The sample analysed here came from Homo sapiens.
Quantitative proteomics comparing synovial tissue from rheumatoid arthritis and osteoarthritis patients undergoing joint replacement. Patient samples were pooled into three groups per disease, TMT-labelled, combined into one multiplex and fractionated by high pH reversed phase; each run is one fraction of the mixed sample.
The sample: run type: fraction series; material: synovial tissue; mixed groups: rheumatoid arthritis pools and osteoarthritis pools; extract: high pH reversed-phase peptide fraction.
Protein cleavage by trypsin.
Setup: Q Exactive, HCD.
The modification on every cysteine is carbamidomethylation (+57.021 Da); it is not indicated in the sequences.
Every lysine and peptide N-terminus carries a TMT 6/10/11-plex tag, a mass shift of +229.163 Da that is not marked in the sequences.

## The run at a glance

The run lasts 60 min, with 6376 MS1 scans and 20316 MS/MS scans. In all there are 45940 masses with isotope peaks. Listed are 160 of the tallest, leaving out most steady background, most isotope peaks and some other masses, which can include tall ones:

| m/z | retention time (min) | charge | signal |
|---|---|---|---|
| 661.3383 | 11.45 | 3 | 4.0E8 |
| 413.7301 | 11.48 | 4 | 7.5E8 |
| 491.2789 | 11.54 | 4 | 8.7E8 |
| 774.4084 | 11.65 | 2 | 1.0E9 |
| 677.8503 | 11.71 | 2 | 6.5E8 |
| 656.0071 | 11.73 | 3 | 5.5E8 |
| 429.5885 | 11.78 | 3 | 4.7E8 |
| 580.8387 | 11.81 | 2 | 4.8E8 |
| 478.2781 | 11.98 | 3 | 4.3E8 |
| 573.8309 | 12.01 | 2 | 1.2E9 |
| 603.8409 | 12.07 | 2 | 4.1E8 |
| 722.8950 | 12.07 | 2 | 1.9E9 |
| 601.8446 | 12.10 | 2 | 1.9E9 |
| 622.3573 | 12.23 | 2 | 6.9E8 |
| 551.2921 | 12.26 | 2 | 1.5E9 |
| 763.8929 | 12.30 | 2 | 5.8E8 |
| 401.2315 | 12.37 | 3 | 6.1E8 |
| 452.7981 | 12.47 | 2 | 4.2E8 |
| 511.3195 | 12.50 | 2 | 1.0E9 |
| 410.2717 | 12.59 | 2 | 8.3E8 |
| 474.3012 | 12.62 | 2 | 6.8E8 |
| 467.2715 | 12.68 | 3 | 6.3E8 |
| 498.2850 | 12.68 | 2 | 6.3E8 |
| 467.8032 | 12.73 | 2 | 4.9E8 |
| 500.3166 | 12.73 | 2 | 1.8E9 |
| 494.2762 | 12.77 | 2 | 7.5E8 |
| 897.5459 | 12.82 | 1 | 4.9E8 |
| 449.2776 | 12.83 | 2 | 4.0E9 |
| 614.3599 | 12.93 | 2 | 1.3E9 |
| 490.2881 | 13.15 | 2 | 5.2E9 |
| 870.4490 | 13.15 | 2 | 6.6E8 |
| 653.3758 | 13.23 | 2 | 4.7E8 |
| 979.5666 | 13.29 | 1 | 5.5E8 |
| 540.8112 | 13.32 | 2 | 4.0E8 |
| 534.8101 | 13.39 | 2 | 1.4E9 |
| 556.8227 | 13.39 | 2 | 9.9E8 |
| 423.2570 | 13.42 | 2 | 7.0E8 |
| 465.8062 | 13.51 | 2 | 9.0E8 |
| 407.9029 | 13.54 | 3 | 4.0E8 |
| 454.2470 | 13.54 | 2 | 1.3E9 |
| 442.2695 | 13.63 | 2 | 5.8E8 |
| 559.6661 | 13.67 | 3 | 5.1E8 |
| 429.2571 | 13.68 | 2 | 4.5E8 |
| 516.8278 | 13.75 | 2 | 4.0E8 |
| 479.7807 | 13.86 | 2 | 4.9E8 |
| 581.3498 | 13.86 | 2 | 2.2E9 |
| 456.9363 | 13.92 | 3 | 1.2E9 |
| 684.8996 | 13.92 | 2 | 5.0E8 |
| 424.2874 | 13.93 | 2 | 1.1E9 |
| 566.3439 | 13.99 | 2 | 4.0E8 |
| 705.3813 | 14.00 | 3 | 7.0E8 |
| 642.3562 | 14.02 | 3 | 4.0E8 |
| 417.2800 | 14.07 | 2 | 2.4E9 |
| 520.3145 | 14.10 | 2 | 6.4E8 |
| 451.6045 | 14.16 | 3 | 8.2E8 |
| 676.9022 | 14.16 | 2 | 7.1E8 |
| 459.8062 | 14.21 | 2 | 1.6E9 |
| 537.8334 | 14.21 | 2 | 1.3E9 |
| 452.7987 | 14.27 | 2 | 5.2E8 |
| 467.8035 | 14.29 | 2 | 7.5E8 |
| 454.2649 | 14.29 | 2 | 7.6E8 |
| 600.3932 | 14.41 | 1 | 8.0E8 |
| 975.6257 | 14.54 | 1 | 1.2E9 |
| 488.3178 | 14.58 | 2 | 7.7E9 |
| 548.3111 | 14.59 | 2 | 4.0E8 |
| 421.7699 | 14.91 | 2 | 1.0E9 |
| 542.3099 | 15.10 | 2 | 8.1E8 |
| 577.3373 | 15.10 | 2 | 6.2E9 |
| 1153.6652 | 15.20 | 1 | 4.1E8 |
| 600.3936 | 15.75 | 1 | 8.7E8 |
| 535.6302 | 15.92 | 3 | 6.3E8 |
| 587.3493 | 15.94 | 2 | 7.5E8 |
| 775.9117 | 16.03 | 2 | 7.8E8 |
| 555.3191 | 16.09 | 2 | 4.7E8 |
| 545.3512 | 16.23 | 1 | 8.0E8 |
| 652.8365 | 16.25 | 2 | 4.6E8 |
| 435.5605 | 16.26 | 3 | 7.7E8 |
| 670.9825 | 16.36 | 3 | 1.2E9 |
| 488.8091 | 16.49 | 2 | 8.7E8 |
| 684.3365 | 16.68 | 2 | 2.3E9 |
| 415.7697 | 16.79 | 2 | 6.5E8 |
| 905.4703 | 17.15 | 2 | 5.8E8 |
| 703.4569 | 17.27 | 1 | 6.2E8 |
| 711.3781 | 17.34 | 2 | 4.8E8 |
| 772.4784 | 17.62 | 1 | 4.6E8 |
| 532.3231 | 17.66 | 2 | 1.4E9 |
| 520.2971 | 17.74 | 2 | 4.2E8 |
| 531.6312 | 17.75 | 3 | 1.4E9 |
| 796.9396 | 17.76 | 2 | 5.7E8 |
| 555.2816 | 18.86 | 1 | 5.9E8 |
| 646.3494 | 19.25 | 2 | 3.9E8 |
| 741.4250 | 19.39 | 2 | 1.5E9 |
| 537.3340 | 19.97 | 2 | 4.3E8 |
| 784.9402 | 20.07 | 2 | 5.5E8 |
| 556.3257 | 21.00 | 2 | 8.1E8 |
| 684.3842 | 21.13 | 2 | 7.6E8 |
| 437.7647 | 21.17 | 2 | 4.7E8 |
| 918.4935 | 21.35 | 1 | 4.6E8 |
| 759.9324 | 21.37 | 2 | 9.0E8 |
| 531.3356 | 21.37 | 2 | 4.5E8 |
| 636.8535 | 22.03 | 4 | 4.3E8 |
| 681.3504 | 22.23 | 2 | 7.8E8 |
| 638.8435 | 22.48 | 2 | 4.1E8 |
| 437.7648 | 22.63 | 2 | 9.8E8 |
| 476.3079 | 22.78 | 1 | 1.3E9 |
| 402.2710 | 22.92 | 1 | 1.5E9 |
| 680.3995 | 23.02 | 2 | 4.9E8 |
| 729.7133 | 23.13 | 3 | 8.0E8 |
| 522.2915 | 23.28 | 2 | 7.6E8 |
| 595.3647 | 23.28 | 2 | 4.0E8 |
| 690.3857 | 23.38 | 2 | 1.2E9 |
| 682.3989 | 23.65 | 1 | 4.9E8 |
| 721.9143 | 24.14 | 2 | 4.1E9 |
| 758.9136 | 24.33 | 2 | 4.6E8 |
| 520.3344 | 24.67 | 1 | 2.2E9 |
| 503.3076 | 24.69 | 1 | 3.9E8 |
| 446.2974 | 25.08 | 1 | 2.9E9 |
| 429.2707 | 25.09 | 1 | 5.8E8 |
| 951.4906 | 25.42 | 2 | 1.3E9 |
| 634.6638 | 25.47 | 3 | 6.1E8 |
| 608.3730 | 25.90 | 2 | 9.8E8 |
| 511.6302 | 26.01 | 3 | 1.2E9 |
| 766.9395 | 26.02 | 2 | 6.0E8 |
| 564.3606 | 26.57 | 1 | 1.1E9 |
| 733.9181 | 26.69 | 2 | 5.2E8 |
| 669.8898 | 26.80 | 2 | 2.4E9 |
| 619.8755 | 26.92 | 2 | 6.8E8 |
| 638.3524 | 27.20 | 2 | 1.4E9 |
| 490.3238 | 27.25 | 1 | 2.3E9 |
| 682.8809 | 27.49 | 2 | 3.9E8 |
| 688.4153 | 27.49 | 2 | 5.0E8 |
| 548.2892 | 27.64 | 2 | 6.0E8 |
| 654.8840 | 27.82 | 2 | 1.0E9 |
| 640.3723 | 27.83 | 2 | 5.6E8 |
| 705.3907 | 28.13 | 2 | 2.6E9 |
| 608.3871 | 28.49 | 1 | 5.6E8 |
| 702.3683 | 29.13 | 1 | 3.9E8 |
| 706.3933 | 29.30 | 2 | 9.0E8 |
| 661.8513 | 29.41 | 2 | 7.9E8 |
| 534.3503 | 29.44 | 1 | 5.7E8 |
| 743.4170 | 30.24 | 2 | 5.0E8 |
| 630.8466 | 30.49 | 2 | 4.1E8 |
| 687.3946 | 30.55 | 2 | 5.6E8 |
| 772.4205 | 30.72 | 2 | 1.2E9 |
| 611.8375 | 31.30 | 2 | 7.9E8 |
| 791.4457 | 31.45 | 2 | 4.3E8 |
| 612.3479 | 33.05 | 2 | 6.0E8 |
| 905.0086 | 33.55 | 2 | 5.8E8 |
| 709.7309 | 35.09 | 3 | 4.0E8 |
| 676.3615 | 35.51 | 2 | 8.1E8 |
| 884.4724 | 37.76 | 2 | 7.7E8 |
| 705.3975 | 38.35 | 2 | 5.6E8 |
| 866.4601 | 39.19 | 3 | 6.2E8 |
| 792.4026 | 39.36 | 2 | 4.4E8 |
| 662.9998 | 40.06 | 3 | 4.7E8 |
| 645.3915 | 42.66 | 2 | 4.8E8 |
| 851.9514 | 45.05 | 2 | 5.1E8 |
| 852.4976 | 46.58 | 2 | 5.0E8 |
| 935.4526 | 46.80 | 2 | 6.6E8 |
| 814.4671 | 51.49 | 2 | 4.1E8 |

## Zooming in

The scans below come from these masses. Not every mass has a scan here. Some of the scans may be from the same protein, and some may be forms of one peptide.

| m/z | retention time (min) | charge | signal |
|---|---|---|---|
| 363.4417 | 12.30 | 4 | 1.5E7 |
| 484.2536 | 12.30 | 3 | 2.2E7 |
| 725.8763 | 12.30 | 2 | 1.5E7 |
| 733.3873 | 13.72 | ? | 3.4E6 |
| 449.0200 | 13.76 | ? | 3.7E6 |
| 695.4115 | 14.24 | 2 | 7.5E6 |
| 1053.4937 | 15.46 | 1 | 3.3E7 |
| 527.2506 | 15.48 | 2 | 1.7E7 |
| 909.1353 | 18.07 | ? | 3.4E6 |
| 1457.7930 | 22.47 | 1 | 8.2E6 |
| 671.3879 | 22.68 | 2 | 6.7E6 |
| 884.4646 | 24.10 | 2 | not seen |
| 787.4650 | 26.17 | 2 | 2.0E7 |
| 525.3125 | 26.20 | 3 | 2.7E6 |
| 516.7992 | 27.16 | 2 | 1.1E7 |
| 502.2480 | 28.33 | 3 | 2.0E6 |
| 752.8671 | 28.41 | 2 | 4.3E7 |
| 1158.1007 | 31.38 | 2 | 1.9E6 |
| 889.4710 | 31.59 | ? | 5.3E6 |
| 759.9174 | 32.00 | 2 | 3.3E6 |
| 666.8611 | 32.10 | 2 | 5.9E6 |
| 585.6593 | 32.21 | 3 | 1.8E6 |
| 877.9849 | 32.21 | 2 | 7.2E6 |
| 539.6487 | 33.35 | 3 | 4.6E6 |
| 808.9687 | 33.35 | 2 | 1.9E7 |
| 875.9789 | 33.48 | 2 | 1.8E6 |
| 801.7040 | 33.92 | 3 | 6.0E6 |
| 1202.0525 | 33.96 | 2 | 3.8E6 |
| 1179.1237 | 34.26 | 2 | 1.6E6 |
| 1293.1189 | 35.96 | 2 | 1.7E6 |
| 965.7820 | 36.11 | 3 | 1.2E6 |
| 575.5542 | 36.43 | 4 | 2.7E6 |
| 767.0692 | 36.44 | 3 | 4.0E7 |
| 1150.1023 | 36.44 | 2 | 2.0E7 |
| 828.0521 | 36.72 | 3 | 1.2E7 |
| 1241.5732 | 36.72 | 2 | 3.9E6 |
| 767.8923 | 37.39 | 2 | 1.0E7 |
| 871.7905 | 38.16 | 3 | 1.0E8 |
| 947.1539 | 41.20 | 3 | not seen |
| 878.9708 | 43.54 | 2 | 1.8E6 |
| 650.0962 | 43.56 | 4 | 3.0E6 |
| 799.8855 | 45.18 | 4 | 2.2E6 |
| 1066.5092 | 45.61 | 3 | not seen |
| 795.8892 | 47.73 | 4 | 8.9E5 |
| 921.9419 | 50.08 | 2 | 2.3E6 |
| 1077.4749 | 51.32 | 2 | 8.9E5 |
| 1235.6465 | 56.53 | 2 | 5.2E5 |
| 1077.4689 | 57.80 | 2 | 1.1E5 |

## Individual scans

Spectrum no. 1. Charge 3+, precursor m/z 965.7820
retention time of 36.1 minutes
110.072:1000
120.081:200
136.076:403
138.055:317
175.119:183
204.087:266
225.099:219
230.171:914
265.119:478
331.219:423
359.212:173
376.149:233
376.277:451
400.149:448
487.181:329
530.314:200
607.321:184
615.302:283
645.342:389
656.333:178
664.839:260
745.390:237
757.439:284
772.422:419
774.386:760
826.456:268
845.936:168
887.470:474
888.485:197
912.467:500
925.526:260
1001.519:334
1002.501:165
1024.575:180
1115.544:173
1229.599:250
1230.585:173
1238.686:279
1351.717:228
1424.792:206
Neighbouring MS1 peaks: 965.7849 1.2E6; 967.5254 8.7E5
Fragment matches: 530.31 b3 +NSV, 645.34 b4 +D, 774.39 b5 +E, 887.47 b6 +L, 1001.52 b7 +N, 1229.60 b9 +NN, 265.12 y2-CH4SO, 120.08 imm(F), 136.08 imm(Y), 230.17 whole tag
Match: NSVDELNNNVEAVSQTSSSSFQYM(ox)
Estimated confidence: 0.90
From: Fibrinogen beta chain (FGB, P02675)

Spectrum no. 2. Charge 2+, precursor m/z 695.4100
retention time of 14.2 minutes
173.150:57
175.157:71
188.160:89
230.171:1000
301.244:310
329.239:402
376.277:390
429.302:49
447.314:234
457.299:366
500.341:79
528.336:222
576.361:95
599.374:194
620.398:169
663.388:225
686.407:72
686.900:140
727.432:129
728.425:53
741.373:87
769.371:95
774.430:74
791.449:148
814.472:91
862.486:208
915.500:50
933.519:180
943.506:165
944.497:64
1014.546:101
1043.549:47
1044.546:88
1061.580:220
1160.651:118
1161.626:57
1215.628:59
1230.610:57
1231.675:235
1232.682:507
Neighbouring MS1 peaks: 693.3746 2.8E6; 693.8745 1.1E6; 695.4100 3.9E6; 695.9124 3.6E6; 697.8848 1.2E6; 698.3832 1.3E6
Fragment matches: 376.28 y1 +K, 447.31 y2 +A, 576.36 y3 +E, 663.39 y4 +S, 791.45 y5 +Q, 862.49 y6 +A, 933.52 y7 +A, 1061.58 y8 +Q, 329.24 b1 +V, 457.30 b2 +Q, 528.34 b3 +A, 599.37 b4 +A, 727.43 b5 +Q, 814.47 b6 +S, 943.51 b7 +E, 1014.55 b8 +A, 1044.55 y8-NH3, 301.24 a1, 429.30 a2, 500.34 a3, 686.41 p-H2O^2+, 686.90 p-NH3^2+, 230.17 whole tag
Match: VQAAQSEAK
Estimated confidence: 0.99
From: MICOS complex subunit MIC60 (IMMT, Q16891)

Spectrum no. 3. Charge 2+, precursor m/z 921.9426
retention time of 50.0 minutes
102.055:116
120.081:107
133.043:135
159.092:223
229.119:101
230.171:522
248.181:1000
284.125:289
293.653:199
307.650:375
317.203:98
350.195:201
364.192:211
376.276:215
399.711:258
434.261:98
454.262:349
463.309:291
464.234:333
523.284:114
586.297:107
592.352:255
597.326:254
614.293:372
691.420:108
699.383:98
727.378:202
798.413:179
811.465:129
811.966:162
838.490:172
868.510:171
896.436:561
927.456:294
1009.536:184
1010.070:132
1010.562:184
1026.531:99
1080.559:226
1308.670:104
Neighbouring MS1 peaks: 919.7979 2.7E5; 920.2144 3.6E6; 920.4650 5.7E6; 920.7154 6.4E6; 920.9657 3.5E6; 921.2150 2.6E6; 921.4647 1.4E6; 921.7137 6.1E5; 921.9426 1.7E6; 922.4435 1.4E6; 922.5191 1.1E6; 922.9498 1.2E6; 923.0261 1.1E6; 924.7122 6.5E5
Fragment matches: 434.26 b2 +GF, 597.33 b3 +Y, 896.44 b6 +PSD, 1080.56 b8 +IA, 1308.67 b10 +VE, 102.06 imm(E), 120.08 imm(F), 159.09 imm(W), 230.17 whole tag
Match: GFYPSDIAVEWESN
Estimated confidence: 0.80
From: Immunoglobulin gamma-1 heavy chain (P0DOX5) (or a close relative), if the peptide is right

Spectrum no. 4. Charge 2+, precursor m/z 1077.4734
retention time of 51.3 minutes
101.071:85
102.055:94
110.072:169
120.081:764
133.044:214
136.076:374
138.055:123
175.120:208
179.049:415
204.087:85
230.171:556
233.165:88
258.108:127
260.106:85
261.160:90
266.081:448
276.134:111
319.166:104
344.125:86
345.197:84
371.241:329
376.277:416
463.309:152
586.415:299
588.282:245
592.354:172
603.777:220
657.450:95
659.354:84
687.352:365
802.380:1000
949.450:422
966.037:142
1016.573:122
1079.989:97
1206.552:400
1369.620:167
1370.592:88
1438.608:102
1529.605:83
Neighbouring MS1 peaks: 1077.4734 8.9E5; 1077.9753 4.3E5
Fragment matches: 179.05 y1 +C, 266.08 y2 +S, 345.20 b1 +D, 588.28 b3 +NE, 687.35 b4 +V, 802.38 b5 +D, 949.45 b6 +F, 1206.55 b8 +QE, 1369.62 b9 +Y, 659.35 a4, 233.17 int FL-CO, 258.11 int QE, 260.11 int CV, 261.16 int FL, 276.13 int FQ, 101.07 imm(Q), 102.06 imm(E), 120.08 imm(F), 133.04 imm(C(cam)), 136.08 imm(Y), 230.17 whole tag
Match: DNEVDFQEYCVFLSC
Estimated confidence: 0.99
From: Protein S100-A4 (S100A4, P26447)

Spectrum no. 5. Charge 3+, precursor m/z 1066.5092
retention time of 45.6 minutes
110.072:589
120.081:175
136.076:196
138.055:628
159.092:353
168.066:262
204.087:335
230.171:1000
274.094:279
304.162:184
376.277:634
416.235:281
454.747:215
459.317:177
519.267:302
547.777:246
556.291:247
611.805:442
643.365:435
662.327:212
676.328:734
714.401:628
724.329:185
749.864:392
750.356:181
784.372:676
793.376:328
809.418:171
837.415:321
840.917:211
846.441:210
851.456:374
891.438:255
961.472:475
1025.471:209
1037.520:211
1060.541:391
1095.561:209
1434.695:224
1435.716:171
Fragment matches: 376.28 y1 +K, 1025.47 y6, 416.24 b2 +AD, 643.37 b4 +VQ, 714.40 b5 +A, 851.46 b6 +H, 454.75 b7^2+ +G, 1037.52 b8 +E, 519.27 b8^2+, 547.78 b9^2+ +G, 611.81 b10^2+ +Q, 676.33 b11^2+ +E, 749.86 b12^2+ +F, 793.38 b13^2+ +S, 459.32 y2-CH4SO, 846.44 y5-CH4SO, 961.47 y6-CH4SO, 1060.54 y7-CH4SO, 1434.70 y10-CH4SO, 784.37 b13-H2O^2+, 840.92 b14-H2O^2+, 110.07 imm(H), 120.08 imm(F), 230.17 whole tag
Match: ADVQAHGEGQEFSITCLVDEEEM(ox)K selected as M+1
Estimated confidence: 0.99
From: Inter-alpha-trypsin inhibitor heavy chain H1 (ITIH1, P19827)

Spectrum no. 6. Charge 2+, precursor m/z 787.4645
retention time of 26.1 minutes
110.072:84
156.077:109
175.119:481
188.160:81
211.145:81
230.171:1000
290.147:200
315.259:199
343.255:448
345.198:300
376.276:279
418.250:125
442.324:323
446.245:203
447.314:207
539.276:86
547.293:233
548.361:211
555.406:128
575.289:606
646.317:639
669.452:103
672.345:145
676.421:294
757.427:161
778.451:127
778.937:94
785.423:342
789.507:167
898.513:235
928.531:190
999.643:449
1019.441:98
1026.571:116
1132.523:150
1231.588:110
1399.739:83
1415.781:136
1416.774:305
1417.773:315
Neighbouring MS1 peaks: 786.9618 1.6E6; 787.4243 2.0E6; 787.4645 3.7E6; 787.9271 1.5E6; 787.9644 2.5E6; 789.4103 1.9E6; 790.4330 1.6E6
Fragment matches: 376.28 y1 +K, 447.31 y2 +A, 548.36 y3 +T, 676.42 y4 +Q, 789.51 y5 +I, 999.64 y7 +PL, 345.20 b1 +D, 446.25 b2 +T, 575.29 b3 +E, 672.35 b4 +P, 785.42 b5 +L, 898.51 b6 +I, 1026.57 b7 +Q, 418.25 a2, 547.29 a3, 757.43 a5, 211.15 int PL, 230.17 whole tag
Match: DTEPLIQTAK
Estimated confidence: 0.99
From: T-complex protein 1 subunit epsilon (CCT5, P48643)

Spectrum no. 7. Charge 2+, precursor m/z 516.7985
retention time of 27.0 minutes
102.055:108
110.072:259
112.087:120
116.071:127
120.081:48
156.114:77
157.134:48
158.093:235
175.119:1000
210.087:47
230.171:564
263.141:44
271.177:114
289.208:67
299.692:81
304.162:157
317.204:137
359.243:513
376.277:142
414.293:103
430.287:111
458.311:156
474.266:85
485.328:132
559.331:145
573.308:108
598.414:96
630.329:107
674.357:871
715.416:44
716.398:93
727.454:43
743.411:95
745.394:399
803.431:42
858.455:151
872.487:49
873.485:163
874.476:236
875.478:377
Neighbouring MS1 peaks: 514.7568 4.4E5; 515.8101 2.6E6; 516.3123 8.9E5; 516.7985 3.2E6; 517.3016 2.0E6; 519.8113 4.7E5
Fragment matches: 175.12 y1 +R, 359.24 y3 +AL, 474.27 y4 +D, 716.40 y6 +LE, 317.20 b1 +S, 430.29 b2 +L, 559.33 b3 +E, 674.36 b4 +D, 745.39 b5 +A, 158.09 y1-NH3, 271.18 y2-NH3, 289.21 a1, 102.06 imm(E), 112.09 imm(R-NH3), 230.17 whole tag
Match: SLEDALR
Estimated confidence: 0.99
From: MICOS complex subunit MIC60 (IMMT, Q16891)

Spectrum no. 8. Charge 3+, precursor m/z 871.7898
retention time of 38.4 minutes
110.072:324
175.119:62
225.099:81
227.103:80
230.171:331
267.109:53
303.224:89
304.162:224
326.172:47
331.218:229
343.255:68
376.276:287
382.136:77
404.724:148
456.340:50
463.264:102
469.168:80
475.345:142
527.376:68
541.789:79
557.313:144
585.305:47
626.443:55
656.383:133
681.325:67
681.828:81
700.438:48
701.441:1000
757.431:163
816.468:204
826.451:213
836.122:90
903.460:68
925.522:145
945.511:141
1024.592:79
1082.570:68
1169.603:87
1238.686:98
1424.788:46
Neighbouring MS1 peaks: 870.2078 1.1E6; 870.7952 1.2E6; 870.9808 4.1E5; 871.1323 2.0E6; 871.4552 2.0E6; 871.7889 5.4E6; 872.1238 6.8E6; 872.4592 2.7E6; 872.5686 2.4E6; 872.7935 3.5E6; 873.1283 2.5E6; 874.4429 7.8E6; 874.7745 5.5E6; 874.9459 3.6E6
Fragment matches: none made
Match: no confident match

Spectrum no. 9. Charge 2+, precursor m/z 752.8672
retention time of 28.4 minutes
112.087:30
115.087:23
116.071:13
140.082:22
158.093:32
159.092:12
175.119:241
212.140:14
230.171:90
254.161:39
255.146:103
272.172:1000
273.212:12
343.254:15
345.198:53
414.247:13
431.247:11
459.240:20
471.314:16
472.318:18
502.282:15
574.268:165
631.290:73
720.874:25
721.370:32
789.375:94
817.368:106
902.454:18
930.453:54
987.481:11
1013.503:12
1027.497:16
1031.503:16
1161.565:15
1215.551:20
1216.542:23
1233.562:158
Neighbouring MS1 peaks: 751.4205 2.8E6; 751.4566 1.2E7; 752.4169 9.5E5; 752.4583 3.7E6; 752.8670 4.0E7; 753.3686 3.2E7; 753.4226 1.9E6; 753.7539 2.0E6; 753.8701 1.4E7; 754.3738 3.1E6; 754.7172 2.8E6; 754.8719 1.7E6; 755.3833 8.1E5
Fragment matches: 175.12 y1 +R, 272.17 y2 +P, 345.20 b1 +D, 459.24 b2 +N, 574.27 b3 +D, 631.29 b4 +G, 817.37 b5 +W, 930.45 b6 +L, 1031.50 b7 +T, 1233.56 b9 +SD, 158.09 y1-NH3, 254.16 y2-H2O, 255.15 y2-NH3, 1215.55 b9-H2O, 1216.54 b9-NH3, 431.25 a2, 789.38 a5, 902.45 a6, 112.09 imm(R-NH3), 159.09 imm(W), 230.17 whole tag
Match: DNDGWLTSDPR
Estimated confidence: 0.99
From: Fibrinogen beta chain (FGB, P02675)

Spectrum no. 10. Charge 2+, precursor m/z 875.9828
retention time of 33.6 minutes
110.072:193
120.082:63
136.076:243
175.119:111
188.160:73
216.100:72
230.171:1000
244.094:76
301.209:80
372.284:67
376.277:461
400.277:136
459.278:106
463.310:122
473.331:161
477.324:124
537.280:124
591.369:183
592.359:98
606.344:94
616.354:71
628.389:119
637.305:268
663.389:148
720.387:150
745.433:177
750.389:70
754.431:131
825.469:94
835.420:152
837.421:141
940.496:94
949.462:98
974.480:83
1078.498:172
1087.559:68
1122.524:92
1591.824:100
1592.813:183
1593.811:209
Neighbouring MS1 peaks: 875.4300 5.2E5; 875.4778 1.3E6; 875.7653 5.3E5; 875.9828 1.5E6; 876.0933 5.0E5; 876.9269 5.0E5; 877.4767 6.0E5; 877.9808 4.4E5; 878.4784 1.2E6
Fragment matches: 376.28 y1 +K, 463.31 y2 +S, 663.39 y4 +AE, 637.31 b3 +YED, 750.39 b4 +L, 837.42 b5 +S, 974.48 b6 +H, 1087.56 b7 +L, 110.07 imm(H), 136.08 imm(Y), 230.17 whole tag
Match: YEDLSHLAESK selected as M+1
Estimated confidence: 0.99
From: Utrophin (UTRN, P46939)

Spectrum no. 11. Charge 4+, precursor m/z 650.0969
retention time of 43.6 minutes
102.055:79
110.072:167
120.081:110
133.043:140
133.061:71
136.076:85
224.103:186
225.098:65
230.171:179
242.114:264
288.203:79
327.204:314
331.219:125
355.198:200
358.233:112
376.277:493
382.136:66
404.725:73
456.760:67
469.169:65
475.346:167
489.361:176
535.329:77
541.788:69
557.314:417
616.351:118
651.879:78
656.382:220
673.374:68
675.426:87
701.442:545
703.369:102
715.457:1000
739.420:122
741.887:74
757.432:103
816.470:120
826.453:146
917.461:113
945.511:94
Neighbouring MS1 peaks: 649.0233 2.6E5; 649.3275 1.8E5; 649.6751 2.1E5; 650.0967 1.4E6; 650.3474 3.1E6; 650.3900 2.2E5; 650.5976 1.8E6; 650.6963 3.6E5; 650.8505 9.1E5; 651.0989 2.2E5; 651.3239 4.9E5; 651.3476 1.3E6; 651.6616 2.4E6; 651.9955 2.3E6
Fragment matches: 376.28 y1 +K, 475.35 y2 +V, 701.44 y4 +PE, 816.47 y5 +D, 945.51 y6 +E, 541.79 y7^2+ +H, 741.89 y11^2+, 331.22 b1 +T, 557.31 b3 +PE, 656.38 b4 +V, 757.43 b5 +T, 917.46 b6 +C, 739.42 b5-H2O, 225.10 int SH, 382.14 int HED, 469.17 int SHED, 102.06 imm(E), 110.07 imm(H), 133.04 imm(C(cam)), 230.17 whole tag
Match: TPEVTCVVVDVSHEDPEVK
Estimated confidence: 0.99
From: Immunoglobulin gamma-1 heavy chain (P0DOX5) (or a close relative)

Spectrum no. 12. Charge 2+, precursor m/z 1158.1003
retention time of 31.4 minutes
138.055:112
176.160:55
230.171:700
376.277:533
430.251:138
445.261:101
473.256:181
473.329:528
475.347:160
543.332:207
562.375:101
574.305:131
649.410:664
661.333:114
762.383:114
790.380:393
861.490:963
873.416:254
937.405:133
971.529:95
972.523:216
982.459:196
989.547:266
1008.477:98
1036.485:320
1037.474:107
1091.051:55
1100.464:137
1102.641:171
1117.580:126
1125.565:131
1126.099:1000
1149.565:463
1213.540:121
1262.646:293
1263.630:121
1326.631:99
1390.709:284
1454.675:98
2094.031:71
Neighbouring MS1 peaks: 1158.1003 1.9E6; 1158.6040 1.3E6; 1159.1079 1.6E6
Fragment matches: 376.28 y1 +K, 475.35 y2 +V, 562.38 y3 +S, 649.41 y4 +S, 861.49 y6 +PD, 989.55 y7 +Q, 1102.64 y8 +I, 473.26 b3 +GGE, 574.31 b4 +T, 661.33 b5 +S, 790.38 b6 +E, 937.41 b7 +M(ox), 1100.46 b8 +Y, 1213.54 b9 +L, 1326.63 b10 +I, 1454.68 b11 +Q, 971.53 y7-H2O, 972.52 y7-NH3, 873.42 b7-CH4SO, 1036.49 b8-CH4SO, 1262.65 b10-CH4SO, 1390.71 b11-CH4SO, 445.26 a3, 762.38 a6, 1126.10 p-CH4SO^2+, 1149.57 p-NH3^2+, 230.17 whole tag
Match: GGETSEM(ox)YLIQPDSSVK
Estimated confidence: 0.99
From: Fibrinogen beta chain (FGB, P02675)

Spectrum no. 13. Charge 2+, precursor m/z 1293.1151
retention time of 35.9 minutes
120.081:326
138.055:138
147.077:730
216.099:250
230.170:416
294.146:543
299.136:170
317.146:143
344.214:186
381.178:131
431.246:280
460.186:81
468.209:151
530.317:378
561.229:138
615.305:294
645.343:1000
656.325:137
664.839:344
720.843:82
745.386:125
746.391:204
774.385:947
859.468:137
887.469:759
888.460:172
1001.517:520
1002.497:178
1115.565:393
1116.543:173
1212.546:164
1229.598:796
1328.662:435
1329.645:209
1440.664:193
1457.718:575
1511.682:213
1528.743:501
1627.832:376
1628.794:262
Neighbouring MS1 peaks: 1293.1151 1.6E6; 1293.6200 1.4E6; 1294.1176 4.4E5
Relative to scan 1, this peptide measures about 310.11 Da lighter. The peaks in common include that scan's b3, b4, b5, b6, b7 and b9.
Fragment matches: 147.08 y1 +Q, 294.15 y2 +F, 381.18 y3 +S, 468.21 y4 +S, 344.21 b1 +N, 431.25 b2 +S, 530.32 b3 +V, 645.34 b4 +D, 774.39 b5 +E, 887.47 b6 +L, 1001.52 b7 +N, 1115.57 b8 +N, 1229.60 b9 +N, 1328.66 b10 +V, 1457.72 b11 +E, 1528.74 b12 +A, 1627.83 b13 +V, 746.39 a5, 216.10 int SQ, 299.14 int SQT-H2O, 317.15 int SQT, 120.08 imm(F), 230.17 whole tag
Match: NSVDELNNNVEAVSQTSSSSFQ
Estimated confidence: 0.99
From: Fibrinogen beta chain (FGB, P02675)

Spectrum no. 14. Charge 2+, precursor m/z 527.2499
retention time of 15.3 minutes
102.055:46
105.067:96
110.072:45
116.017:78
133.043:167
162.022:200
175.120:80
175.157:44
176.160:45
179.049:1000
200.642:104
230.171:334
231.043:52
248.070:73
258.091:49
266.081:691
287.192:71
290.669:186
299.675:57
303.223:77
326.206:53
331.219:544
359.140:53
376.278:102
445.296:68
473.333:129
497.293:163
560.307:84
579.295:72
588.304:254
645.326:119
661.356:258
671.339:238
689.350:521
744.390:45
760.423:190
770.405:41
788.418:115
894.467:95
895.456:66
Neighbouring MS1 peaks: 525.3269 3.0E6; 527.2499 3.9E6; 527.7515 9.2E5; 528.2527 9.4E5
Fragment matches: 179.05 y1 +C, 266.08 y2 +S, 331.22 b1 +T, 588.30 b3 +PC, 689.35 b4 +T, 788.42 b5 +V, 248.07 y2-H2O, 671.34 b4-H2O, 770.41 b5-H2O, 303.22 a1, 560.31 a3, 661.36 a4, 760.42 a5, 258.09 int PC, 359.14 int PCT, 133.04 imm(C(cam)), 230.17 whole tag
Match: TPCTVSC
Estimated confidence: 0.98
From: Fibrinogen beta chain (FGB, P02675)

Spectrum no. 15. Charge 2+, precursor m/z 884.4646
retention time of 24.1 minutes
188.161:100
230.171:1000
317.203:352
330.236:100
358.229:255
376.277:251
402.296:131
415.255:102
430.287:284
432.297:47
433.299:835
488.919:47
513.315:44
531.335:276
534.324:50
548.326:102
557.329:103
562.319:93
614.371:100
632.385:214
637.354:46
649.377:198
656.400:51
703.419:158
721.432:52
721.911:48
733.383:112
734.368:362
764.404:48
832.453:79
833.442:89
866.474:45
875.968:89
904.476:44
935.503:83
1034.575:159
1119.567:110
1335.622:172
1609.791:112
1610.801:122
Fragment matches: 376.28 y1 +K, 433.30 y2 +G, 548.33 y3 +D, 649.38 y4 +T, 935.50 y7 +ATN, 1034.58 y8 +V, 358.23 b1 +Q, 415.26 b2 +G, 562.32 b3 +F, 734.37 b5 +GN(deam), 833.44 b6 +V, 904.48 b7 +A, 1119.57 b9 +TN, 330.24 a1, 534.32 a3, 875.97 p-NH3^2+, 230.17 whole tag
Match: QGFGN(deam)VATNTDGK
Estimated confidence: 0.98
From: Fibrinogen beta chain (FGB, P02675)

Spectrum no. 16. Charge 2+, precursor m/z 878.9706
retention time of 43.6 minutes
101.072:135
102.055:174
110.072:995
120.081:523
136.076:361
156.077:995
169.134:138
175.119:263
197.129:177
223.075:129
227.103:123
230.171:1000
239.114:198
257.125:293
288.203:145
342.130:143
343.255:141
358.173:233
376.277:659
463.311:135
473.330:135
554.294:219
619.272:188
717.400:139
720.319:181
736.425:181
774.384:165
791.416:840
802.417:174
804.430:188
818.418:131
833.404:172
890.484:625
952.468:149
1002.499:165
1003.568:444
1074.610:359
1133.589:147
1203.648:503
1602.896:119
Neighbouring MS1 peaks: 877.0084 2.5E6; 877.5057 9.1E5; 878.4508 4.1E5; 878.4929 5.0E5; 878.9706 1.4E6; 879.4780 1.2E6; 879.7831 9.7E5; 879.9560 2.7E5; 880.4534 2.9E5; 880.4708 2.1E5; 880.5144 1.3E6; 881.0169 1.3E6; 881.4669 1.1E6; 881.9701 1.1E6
Fragment matches: 156.08 y1 +H, 257.13 y2 +T, 358.17 y3 +T, 554.29 y5 +PV, 343.26 b1 +L, 791.42 b5, 890.48 b6 +V, 1003.57 b7 +I, 1074.61 b8 +A, 1203.65 b9 +E, 239.11 y2-H2O, 169.13 int PV-CO, 197.13 int PV, 227.10 int EP, 102.06 imm(E), 110.07 imm(H), 120.08 imm(F), 230.17 whole tag
Match: LGFEDVIAEPVTTH
Estimated confidence: 0.99
From: Caveolin-2 (CAV2, P51636)

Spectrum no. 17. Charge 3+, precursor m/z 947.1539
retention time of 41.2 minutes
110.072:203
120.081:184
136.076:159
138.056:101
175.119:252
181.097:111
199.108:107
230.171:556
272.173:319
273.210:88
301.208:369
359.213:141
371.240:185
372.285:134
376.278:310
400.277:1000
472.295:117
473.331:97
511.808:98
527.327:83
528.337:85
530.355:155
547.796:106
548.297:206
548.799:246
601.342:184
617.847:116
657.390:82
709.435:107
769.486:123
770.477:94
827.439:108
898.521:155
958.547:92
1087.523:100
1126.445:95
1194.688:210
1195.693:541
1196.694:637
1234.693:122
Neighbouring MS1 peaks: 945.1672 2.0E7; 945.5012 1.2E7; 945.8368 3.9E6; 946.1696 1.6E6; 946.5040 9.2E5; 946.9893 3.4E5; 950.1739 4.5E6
Fragment matches: 376.28 y1 +K, 511.81 y4^2+ +KEC, 1234.69 y6 +PD, 617.85 y6^2+, 359.21 b1 +E, 472.30 b2 +L, 601.34 b3 +E, 827.44 b5 +PE, 1087.52 b7 +ME, 120.08 imm(F), 230.17 whole tag
Match: ELEPEMEFEIEPDKECK
Estimated confidence: 0.99
From: Pinin (PNN, Q9H307)

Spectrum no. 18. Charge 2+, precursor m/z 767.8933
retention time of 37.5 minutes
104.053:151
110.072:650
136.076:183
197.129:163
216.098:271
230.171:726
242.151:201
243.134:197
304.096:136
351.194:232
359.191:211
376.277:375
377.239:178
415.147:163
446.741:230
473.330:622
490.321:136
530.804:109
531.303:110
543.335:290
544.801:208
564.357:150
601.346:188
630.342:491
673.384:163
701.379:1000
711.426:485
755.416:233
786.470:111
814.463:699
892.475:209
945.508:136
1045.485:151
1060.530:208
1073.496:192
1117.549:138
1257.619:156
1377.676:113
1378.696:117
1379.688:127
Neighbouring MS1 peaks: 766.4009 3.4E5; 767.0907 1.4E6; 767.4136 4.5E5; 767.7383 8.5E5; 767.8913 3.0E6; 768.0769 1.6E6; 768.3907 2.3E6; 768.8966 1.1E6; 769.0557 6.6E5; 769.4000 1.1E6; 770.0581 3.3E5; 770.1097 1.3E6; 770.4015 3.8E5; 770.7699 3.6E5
Fragment matches: 630.34 b5, 701.38 b6 +A, 814.46 b7 +L, 945.51 b8 +M, 1060.53 b9 +D, 1117.55 b10 +G, 242.15 y2-H2O, 243.13 y2-NH3, 1257.62 b12-H2O, 673.38 a6, 786.47 a7, 216.10 int GAS, 304.10 int MDG, 104.05 imm(M), 230.17 whole tag
Match: GTAGNALMDGASQL
Estimated confidence: 0.90
From: Fibrinogen beta chain (FGB, P02675)

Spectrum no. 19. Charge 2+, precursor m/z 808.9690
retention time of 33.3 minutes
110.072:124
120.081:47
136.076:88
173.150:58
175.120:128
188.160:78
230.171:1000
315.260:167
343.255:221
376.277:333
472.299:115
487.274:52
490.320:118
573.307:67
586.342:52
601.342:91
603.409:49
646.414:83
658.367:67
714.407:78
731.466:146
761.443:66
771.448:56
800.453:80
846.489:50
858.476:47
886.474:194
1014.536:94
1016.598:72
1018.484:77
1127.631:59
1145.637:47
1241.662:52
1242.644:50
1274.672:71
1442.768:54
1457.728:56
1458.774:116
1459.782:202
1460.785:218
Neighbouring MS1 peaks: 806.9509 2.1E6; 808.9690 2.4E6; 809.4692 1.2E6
Fragment matches: 376.28 y1 +K, 490.32 y2 +N, 603.41 y3 +I, 731.47 y4 +Q, 846.49 y5 +D, 1016.60 y7 +GL, 1145.64 y8 +E, 1274.67 y9 +E, 343.26 b1 +I, 472.30 b2 +E, 601.34 b3 +E, 658.37 b4 +G, 771.45 b5 +L, 886.47 b6 +D, 1014.54 b7 +Q, 1127.63 b8 +I, 1241.66 b9 +N, 315.26 a1, 858.48 a6, 800.45 p-NH3^2+, 230.17 whole tag
Match: IEEGLDQINK
Estimated confidence: 0.99
From: Synaptosomal-associated protein 23 (SNAP23, O00161)

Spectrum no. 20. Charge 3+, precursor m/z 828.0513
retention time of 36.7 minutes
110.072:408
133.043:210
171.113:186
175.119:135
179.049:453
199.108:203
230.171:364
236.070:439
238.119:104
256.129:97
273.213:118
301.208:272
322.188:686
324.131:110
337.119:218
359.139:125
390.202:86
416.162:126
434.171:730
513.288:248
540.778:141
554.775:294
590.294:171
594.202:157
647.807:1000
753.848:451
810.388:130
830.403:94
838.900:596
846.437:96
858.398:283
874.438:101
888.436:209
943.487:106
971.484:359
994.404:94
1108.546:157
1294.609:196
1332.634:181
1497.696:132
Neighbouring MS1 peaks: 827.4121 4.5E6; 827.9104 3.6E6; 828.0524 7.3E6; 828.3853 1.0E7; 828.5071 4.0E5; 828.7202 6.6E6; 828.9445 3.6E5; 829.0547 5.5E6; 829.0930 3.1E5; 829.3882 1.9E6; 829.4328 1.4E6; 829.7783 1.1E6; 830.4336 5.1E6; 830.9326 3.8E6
Fragment matches: 179.05 y1 +C, 236.07 y2 +G, 337.12 y3 +T, 434.17 y4 +P, 594.20 y5 +C, 301.21 b1 +A, 513.29 b3 +PD, 858.40 b7, 971.48 b8 +L, 1108.55 b9 +H, 554.78 b9^2+, 590.29 b10^2+ +A, 1294.61 b11 +D, 647.81 b11^2+, 753.85 b13^2+ +PD, 810.39 b14^2+ +L, 838.90 b15^2+ +G, 888.44 b16^2+ +V, 416.16 y4-H2O, 273.21 a1, 830.40 a7, 943.49 a8, 171.11 int LG, 199.11 int PT, 238.12 int PTG-H2O, 256.13 int PTG, 322.19 int LHA, 324.13 int HAD, 359.14 int CPT, 110.07 imm(H), 133.04 imm(C(cam)), 230.17 whole tag
Match: APDAGGCLHADPDLGVLCPTGC
Estimated confidence: 0.99
From: Fibrinogen beta chain (FGB, P02675)

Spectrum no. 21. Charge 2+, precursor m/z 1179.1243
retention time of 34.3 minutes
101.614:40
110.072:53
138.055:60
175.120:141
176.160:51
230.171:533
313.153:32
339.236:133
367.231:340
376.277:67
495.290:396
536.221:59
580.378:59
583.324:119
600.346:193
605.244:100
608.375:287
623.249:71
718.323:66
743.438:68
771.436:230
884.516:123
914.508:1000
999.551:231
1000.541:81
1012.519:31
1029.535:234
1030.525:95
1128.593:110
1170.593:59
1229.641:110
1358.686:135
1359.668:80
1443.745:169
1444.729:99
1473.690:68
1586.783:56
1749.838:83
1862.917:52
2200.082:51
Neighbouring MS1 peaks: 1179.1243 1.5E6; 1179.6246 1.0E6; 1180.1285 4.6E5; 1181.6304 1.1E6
Fragment matches: 175.12 y1 +R, 600.35 y5, 914.51 y8 +SNI, 1029.54 y9 +N(deam), 1358.69 y12 +ETV, 1586.78 y14 +ID, 367.23 b1 +H, 495.29 b2 +Q, 608.38 b3 +L, 771.44 b4 +Y, 884.52 b5 +I, 999.55 b6 +D, 1128.59 b7 +E, 1229.64 b8 +T, 1443.75 b10 +VN(deam), 583.32 y5-NH3, 1012.52 y9-NH3, 339.24 a1, 580.38 a3, 743.44 a4, 1170.59 p-NH3^2+, 313.15 int PTN, 110.07 imm(H), 230.17 whole tag
Match: HQLYIDETVN(deam)SNIPTNLR
Estimated confidence: 0.99
From: Fibrinogen beta chain (FGB, P02675)

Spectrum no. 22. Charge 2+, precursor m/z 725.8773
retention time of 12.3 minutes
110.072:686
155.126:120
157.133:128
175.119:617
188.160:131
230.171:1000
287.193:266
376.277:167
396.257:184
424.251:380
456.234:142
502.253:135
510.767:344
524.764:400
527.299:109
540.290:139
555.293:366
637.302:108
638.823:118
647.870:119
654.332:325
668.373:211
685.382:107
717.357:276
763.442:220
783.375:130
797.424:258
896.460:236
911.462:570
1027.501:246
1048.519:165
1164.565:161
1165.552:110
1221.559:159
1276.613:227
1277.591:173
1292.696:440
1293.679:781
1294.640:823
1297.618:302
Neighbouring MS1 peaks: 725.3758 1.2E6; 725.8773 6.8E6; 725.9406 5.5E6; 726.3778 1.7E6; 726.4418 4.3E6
Fragment matches: 175.12 y1 +R, 540.29 y4 +HVE, 654.33 y5 +N, 783.38 y6 +E, 896.46 y7 +L, 1027.50 y8 +M, 1164.57 y9 +H, 287.19 b1 +G, 424.25 b2 +H, 555.29 b3 +M, 668.37 b4 +L, 797.42 b5 +E, 911.46 b6 +N, 456.23 b6^2+, 1048.52 b7 +H, 524.76 b7^2+, 638.82 b9^2+ +VE, 637.30 y5-NH3, 396.26 a2, 527.30 a3, 717.36 p-NH3^2+, 110.07 imm(H), 230.17 whole tag
Match: GHMLENHVER
Estimated confidence: 0.99
From: Inter-alpha-trypsin inhibitor heavy chain H1 (ITIH1, P19827)

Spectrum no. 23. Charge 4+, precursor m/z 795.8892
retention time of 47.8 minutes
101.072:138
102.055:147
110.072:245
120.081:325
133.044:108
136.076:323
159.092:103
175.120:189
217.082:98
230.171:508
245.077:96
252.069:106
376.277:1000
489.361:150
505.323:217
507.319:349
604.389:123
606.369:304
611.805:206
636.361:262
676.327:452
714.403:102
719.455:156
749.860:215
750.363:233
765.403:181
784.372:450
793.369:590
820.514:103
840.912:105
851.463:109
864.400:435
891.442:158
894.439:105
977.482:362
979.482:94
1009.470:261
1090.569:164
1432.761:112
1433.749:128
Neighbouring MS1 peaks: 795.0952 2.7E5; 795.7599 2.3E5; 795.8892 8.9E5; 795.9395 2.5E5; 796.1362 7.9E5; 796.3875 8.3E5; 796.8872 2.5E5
Fragment matches: 376.28 y1 +K, 507.32 y2 +M, 636.36 y3 +E, 765.40 y4 +E, 894.44 y5 +E, 1009.47 y6 +D, 714.40 b5, 851.46 b6 +H, 611.81 b10^2+, 676.33 b11^2+ +E, 749.86 b12^2+ +F, 793.37 b13^2+ +S, 891.44 b7-NH3, 784.37 b13-H2O^2+, 840.91 b14-H2O^2+, 217.08 int DE-CO, 245.08 int DE, 101.07 imm(Q), 102.06 imm(E), 110.07 imm(H), 120.08 imm(F), 133.04 imm(C(cam)), 230.17 whole tag, 750.36 b12^2+ 13C
Match: ADVQAHGEGQEFSITCLVDEEEMK
Estimated confidence: 0.99
From: Inter-alpha-trypsin inhibitor heavy chain H1 (ITIH1, P19827)

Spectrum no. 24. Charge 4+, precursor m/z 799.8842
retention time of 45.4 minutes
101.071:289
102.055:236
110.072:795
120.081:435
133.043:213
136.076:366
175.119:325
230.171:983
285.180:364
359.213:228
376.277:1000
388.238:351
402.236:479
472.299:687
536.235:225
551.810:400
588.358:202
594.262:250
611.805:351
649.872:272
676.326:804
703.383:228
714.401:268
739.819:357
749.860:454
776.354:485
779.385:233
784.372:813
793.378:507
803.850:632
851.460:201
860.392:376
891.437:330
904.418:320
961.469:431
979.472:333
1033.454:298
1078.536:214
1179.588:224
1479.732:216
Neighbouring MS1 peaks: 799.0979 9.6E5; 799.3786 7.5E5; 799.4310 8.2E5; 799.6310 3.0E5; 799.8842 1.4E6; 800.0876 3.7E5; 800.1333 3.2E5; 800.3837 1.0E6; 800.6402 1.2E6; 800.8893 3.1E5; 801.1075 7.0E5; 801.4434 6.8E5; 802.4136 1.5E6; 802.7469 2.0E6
Against scan 23, this peptide measures about 15.98 Da heavier. Shared peaks include scan 23's b5, b6, b10^2+, b11^2+, b12^2+, b13^2+ and y1.
Fragment matches: 376.28 y1 +K, 714.40 b5, 851.46 b6 +H, 611.81 b10^2+, 676.33 b11^2+ +E, 749.86 b12^2+ +F, 793.38 b13^2+ +S, 588.36 y3-CH4SO, 961.47 y6-CH4SO, 784.37 b13-H2O^2+, 388.24 a2, 101.07 imm(Q), 102.06 imm(E), 110.07 imm(H), 120.08 imm(F), 133.04 imm(C(cam)), 230.17 whole tag
Match: ADVQAHGEGQEFSITCLVDEEEM(ox)K
Estimated confidence: 0.90
From: Inter-alpha-trypsin inhibitor heavy chain H1 (ITIH1, P19827)

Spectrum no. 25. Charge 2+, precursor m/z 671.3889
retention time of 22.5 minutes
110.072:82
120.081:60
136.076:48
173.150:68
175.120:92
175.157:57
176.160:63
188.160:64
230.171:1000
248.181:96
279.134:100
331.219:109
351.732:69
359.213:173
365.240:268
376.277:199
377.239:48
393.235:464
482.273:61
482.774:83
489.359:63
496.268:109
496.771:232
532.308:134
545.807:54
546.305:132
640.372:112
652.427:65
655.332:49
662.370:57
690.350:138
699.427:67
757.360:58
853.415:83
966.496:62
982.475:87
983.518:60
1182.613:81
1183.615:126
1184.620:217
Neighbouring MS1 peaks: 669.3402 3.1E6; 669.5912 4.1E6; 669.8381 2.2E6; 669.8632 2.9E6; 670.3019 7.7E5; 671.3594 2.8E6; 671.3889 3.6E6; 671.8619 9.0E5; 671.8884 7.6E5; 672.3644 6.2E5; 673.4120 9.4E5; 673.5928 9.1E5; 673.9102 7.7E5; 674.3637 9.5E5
Fragment matches: 376.28 y1 +K, 489.36 y2 +L, 652.43 y3 +Y, 359.21 b1 +E, 690.35 b4 +TTE, 853.42 b5 +Y, 966.50 b6 +L, 331.22 a1, 662.37 p-H2O^2+, 136.08 imm(Y), 230.17 whole tag
Match: ETTEYLK
Estimated confidence: 0.98
From: Utrophin (UTRN, P46939)

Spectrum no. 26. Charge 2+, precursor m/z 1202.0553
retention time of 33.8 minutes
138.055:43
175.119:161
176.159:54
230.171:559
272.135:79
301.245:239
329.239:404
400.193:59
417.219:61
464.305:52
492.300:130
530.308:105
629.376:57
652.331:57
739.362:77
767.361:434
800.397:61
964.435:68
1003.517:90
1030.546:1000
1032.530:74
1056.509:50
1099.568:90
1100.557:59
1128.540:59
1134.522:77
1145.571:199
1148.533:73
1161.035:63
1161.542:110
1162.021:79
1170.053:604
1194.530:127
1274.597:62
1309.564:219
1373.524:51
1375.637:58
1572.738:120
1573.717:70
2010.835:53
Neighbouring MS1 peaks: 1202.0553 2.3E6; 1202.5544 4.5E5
Fragment matches: 175.12 y1 +R, 417.22 y3 +QN, 530.31 y4 +I, 629.38 y5 +V, 1030.55 y9, 1145.57 y10 +N(deam), 1274.60 y11 +E, 1375.64 y12 +T, 329.24 b1 +V, 492.30 b2 +Y, 652.33 b3 +C, 767.36 b4 +D, 272.14 y2-NH3, 400.19 y3-NH3, 1128.54 y10-NH3, 1572.74 y14-CH4SO, 964.44 b6-CH4SO, 1194.53 b8-CH4SO, 1309.56 b9-CH4SO, 301.25 a1, 464.31 a2, 739.36 a4, 1170.05 p-CH4SO^2+, 230.17 whole tag
Match: VYCDM(ox)NTEN(deam)GGWTVIQNR
Estimated confidence: 0.99
From: Fibrinogen beta chain (FGB, P02675)

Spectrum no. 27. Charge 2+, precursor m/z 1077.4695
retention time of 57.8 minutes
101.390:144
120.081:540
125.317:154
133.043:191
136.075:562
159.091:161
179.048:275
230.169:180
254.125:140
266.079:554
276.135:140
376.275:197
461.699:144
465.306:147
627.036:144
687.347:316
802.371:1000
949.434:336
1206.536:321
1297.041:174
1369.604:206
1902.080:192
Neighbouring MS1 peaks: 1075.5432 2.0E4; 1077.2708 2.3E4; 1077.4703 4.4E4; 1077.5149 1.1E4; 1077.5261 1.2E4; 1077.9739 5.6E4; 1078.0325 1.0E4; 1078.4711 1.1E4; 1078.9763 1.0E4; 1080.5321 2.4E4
The same precursor as scan 4, but 7 min later. Recurring here: that scan's b4, b5, b6, b8, b9, y1 and y2.
Fragment matches: 179.05 y1 +C, 266.08 y2 +S, 687.35 b4, 802.37 b5 +D, 949.43 b6 +F, 1206.54 b8 +QE, 1369.60 b9 +Y, 276.14 int FQ, 120.08 imm(F), 133.04 imm(C(cam)), 136.08 imm(Y), 230.17 whole tag
Match: DNEVDFQEYCVFLSC
Estimated confidence: 0.99
From: Protein S100-A4 (S100A4, P26447)

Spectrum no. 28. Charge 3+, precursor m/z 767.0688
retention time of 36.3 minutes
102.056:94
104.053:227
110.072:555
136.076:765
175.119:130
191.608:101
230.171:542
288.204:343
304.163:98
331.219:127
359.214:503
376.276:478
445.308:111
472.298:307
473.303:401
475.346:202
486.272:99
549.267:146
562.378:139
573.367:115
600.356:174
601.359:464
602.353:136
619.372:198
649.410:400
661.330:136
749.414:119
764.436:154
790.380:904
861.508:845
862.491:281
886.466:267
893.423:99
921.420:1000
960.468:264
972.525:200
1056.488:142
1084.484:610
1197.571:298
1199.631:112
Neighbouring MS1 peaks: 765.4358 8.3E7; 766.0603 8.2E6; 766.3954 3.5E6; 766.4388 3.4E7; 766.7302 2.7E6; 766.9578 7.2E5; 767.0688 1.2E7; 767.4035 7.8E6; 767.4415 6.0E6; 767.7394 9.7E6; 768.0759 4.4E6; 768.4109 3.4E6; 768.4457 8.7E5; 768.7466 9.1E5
Relative to scan 12, the neutral mass is about 16.00 Da lighter. Recurring here: that scan's b6, y1, y2, y3 and y4. Shifted by that mass: scan 12's b7 to 921.42, b8 to 1084.48.
Fragment matches: 376.28 y1 +K, 475.35 y2 +V, 562.38 y3 +S, 649.41 y4 +S, 764.44 y5 +D, 790.38 b6, 921.42 b7 +M, 1084.48 b8 +Y, 1197.57 b9 +L, 972.53 y7-NH3, 486.27 y7-H2O^2+, 893.42 a7, 1056.49 a8, 102.06 imm(E), 104.05 imm(M), 136.08 imm(Y), 230.17 whole tag
Match: GGETSEMYLIQPDSSVK
Estimated confidence: 0.99
From: Fibrinogen beta chain (FGB, P02675)

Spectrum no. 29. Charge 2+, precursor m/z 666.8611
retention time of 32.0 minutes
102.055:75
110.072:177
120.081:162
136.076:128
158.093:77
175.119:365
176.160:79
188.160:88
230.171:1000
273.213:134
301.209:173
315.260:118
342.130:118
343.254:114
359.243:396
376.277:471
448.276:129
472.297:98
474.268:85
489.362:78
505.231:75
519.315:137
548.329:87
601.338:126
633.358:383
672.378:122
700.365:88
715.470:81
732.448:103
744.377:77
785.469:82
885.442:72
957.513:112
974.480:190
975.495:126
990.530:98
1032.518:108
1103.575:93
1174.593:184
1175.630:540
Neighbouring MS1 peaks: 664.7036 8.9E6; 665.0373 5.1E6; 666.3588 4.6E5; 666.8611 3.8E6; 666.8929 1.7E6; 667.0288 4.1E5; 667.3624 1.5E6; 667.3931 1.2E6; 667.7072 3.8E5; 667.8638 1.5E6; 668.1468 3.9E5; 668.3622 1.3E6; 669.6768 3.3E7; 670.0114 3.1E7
Fragment matches: 175.12 y1 +R, 359.24 y3 +AL, 474.27 y4 +D, 700.37 y6 +PE, 885.44 y8 +AN, 1032.52 y9 +F, 301.21 b1 +A, 448.28 b2 +F, 519.32 b3 +A, 633.36 b4 +N, 974.48 b7 +PED, 158.09 y1-NH3, 273.21 a1, 342.13 int PED, 102.06 imm(E), 120.08 imm(F), 230.17 whole tag
Match: AFANPEDALR
Estimated confidence: 0.99
From: Prostaglandin E synthase (PTGES, O14684)

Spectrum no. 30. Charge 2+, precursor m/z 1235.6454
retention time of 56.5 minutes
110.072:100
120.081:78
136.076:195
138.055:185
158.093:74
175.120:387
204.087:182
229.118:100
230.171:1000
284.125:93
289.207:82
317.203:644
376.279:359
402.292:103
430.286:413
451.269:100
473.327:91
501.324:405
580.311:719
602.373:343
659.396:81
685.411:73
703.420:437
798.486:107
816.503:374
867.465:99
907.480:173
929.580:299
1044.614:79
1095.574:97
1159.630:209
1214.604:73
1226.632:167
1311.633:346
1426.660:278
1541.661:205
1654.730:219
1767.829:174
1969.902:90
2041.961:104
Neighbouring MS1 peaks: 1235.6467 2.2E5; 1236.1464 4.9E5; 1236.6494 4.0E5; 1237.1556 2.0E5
Fragment matches: 175.12 y1 +R, 451.27 y3 +LY, 580.31 y4 +E, 907.48 y7 +VLD, 1311.63 y11, 1426.66 y12 +D, 317.20 b1 +S, 430.29 b2 +I, 501.32 b3 +A, 602.37 b4 +T, 703.42 b5 +T, 816.50 b6 +L, 929.58 b7 +I, 1044.61 b8 +D, 1159.63 b9 +D, 158.09 y1-NH3, 685.41 b5-H2O, 798.49 b6-H2O, 289.21 a1, 402.29 a2, 473.33 a3, 1226.63 p-H2O^2+, 229.12 int ID, 136.08 imm(Y), 230.17 whole tag
Match: SIATTLIDDTSSEVLDELYR
Estimated confidence: 0.99
From: Tumor necrosis factor alpha-induced protein 8 (TNFAIP8, O95379)

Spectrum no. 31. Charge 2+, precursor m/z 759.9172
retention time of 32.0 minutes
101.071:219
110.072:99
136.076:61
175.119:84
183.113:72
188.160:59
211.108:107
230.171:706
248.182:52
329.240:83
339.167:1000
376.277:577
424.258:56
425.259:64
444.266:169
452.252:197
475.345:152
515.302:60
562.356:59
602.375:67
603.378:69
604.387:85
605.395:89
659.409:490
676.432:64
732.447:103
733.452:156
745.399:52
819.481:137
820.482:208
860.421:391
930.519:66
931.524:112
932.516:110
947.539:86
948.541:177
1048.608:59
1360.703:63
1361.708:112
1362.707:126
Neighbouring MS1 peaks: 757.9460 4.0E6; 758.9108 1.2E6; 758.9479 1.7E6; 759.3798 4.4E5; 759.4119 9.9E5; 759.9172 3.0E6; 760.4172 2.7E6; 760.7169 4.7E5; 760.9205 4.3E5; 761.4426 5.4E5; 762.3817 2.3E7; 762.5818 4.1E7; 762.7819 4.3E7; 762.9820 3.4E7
Fragment matches: 376.28 y1 +K, 562.36 y2 +W, 659.41 y3 +P, 329.24 b1 +V, 444.27 b2 +D, 515.30 b3 +A, 745.40 b5 +TE, 860.42 b6 +D, 230.17 whole tag
Match: VDATEDPWK
Estimated confidence: 0.99
From: S-formylglutathione hydrolase (ESD, P10768)

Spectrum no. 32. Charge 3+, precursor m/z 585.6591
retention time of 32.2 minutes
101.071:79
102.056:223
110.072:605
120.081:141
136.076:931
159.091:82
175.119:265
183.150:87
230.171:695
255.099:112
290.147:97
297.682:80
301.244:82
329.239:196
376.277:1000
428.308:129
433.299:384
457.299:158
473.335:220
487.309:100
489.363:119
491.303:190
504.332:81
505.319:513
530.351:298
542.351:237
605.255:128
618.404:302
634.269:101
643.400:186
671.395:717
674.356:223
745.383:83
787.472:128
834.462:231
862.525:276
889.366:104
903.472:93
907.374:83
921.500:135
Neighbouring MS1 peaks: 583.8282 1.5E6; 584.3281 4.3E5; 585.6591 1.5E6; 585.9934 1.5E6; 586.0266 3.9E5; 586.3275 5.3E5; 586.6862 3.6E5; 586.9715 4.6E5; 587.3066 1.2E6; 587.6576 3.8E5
Fragment matches: 376.28 y1 +K, 505.32 y2 +E, 618.40 y3 +L, 329.24 b1 +V, 428.31 b2 +V, 542.35 b3 +N, 671.40 b4 +E, 834.46 b5 +Y, 487.31 y2-H2O, 903.47 b6-H2O, 301.24 a1, 643.40 a4, 102.06 imm(E), 136.08 imm(Y), 230.17 whole tag
Match: VVNEYSSELEK
Estimated confidence: 0.99
From: Fibrinogen beta chain (FGB, P02675)

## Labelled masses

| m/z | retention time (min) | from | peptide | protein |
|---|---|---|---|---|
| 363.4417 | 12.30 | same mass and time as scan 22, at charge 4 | GHMLENHVER | ITIH1 |
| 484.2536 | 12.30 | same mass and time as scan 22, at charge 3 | GHMLENHVER | ITIH1 |
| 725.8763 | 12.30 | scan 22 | GHMLENHVER | ITIH1 |
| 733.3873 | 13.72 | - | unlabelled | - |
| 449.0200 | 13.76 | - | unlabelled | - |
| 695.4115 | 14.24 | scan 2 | VQAAQSEAK | IMMT |
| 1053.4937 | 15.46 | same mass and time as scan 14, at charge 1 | TPCTVSC | FGB |
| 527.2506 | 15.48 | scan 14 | TPCTVSC | FGB |
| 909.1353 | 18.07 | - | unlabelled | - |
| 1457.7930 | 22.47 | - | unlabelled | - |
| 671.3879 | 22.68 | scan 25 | ETTEYLK | UTRN |
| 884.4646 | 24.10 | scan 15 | QGFGN(deam)VATNTDGK | FGB |
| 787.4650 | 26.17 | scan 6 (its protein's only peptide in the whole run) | DTEPLIQTAK | CCT5 (rests on one peptide) |
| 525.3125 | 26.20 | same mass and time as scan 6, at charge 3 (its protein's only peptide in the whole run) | DTEPLIQTAK | CCT5 (rests on one peptide) |
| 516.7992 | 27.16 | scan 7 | SLEDALR | IMMT |
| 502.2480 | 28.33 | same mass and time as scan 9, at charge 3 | DNDGWLTSDPR | FGB |
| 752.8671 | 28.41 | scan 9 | DNDGWLTSDPR | FGB |
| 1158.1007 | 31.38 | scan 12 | GGETSEM(ox)YLIQPDSSVK | FGB |
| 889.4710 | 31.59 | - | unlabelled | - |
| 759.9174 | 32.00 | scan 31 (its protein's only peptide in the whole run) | VDATEDPWK | ESD (rests on one peptide) |
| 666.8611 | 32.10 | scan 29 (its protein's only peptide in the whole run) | AFANPEDALR | PTGES (rests on one peptide) |
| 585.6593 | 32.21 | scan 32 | VVNEYSSELEK | FGB |
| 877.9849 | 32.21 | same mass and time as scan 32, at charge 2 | VVNEYSSELEK | FGB |
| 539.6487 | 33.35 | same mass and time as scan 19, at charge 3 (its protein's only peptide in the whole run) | IEEGLDQINK | SNAP23 (rests on one peptide) |
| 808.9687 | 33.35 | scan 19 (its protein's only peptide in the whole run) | IEEGLDQINK | SNAP23 (rests on one peptide) |
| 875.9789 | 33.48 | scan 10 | YEDLSHLAESK selected as M+1 | UTRN |
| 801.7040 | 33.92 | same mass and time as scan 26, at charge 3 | VYCDM(ox)NTEN(deam)GGWTVIQNR | FGB |
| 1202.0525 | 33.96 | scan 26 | VYCDM(ox)NTEN(deam)GGWTVIQNR | FGB |
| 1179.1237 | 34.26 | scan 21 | HQLYIDETVN(deam)SNIPTNLR | FGB |
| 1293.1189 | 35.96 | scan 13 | NSVDELNNNVEAVSQTSSSSFQ | FGB |
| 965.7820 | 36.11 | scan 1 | NSVDELNNNVEAVSQTSSSSFQYM(ox) | FGB |
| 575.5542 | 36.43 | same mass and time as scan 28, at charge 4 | GGETSEMYLIQPDSSVK | FGB |
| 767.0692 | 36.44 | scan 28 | GGETSEMYLIQPDSSVK | FGB |
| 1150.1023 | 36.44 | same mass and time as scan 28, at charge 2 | GGETSEMYLIQPDSSVK | FGB |
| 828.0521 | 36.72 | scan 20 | APDAGGCLHADPDLGVLCPTGC | FGB |
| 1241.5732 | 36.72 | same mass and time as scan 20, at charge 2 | APDAGGCLHADPDLGVLCPTGC | FGB |
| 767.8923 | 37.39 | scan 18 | GTAGNALMDGASQL | FGB |
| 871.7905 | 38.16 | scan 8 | unlabelled | - |
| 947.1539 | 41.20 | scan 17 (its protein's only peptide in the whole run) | ELEPEMEFEIEPDKECK | PNN (rests on one peptide) |
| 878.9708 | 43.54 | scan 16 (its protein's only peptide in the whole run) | LGFEDVIAEPVTTH | CAV2 (rests on one peptide) |
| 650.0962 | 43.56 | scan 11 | TPEVTCVVVDVSHEDPEVK | Immunoglobulin gamma-1 heavy chain (P0DOX5) (or a close relative) |
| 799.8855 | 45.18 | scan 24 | ADVQAHGEGQEFSITCLVDEEEM(ox)K | ITIH1 |
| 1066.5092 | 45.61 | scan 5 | ADVQAHGEGQEFSITCLVDEEEM(ox)K selected as M+1 | ITIH1 |
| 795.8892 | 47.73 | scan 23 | ADVQAHGEGQEFSITCLVDEEEMK | ITIH1 |
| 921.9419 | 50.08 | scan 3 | GFYPSDIAVEWESN (uncertain) | Immunoglobulin gamma-1 heavy chain (P0DOX5) (or a close relative), if the peptide is right |
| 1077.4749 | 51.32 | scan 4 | DNEVDFQEYCVFLSC | S100A4 |
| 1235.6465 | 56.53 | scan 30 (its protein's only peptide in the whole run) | SIATTLIDDTSSEVLDELYR | TNFAIP8 (rests on one peptide) |
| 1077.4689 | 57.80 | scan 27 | DNEVDFQEYCVFLSC | S100A4 |

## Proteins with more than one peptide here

- Scans 1, 9, 12, 13, 14, 15, 18, 20, 21, 26, 28 and 32: 11 peptides of Fibrinogen beta chain (FGB, P02675). These scans cover residues 89-110, 125-148, 168-196, 225-231, 248-264, 268-285, 301-313, 377-390 and 411-421 of its 491 residues.
- Scans 2 and 7: 2 peptides of MICOS complex subunit MIC60 (IMMT, Q16891). These scans cover residues 223-229 and 345-353 of its 758 residues.
- Scans 5, 22, 23 and 24: 2 peptides of Inter-alpha-trypsin inhibitor heavy chain H1 (ITIH1, P19827). These scans cover residues 525-548 and 555-564 of its 911 residues.
- Scans 10 and 25: 2 peptides of Utrophin (UTRN, P46939). These scans cover residues 1318-1328 and 2415-2421 of its 3433 residues.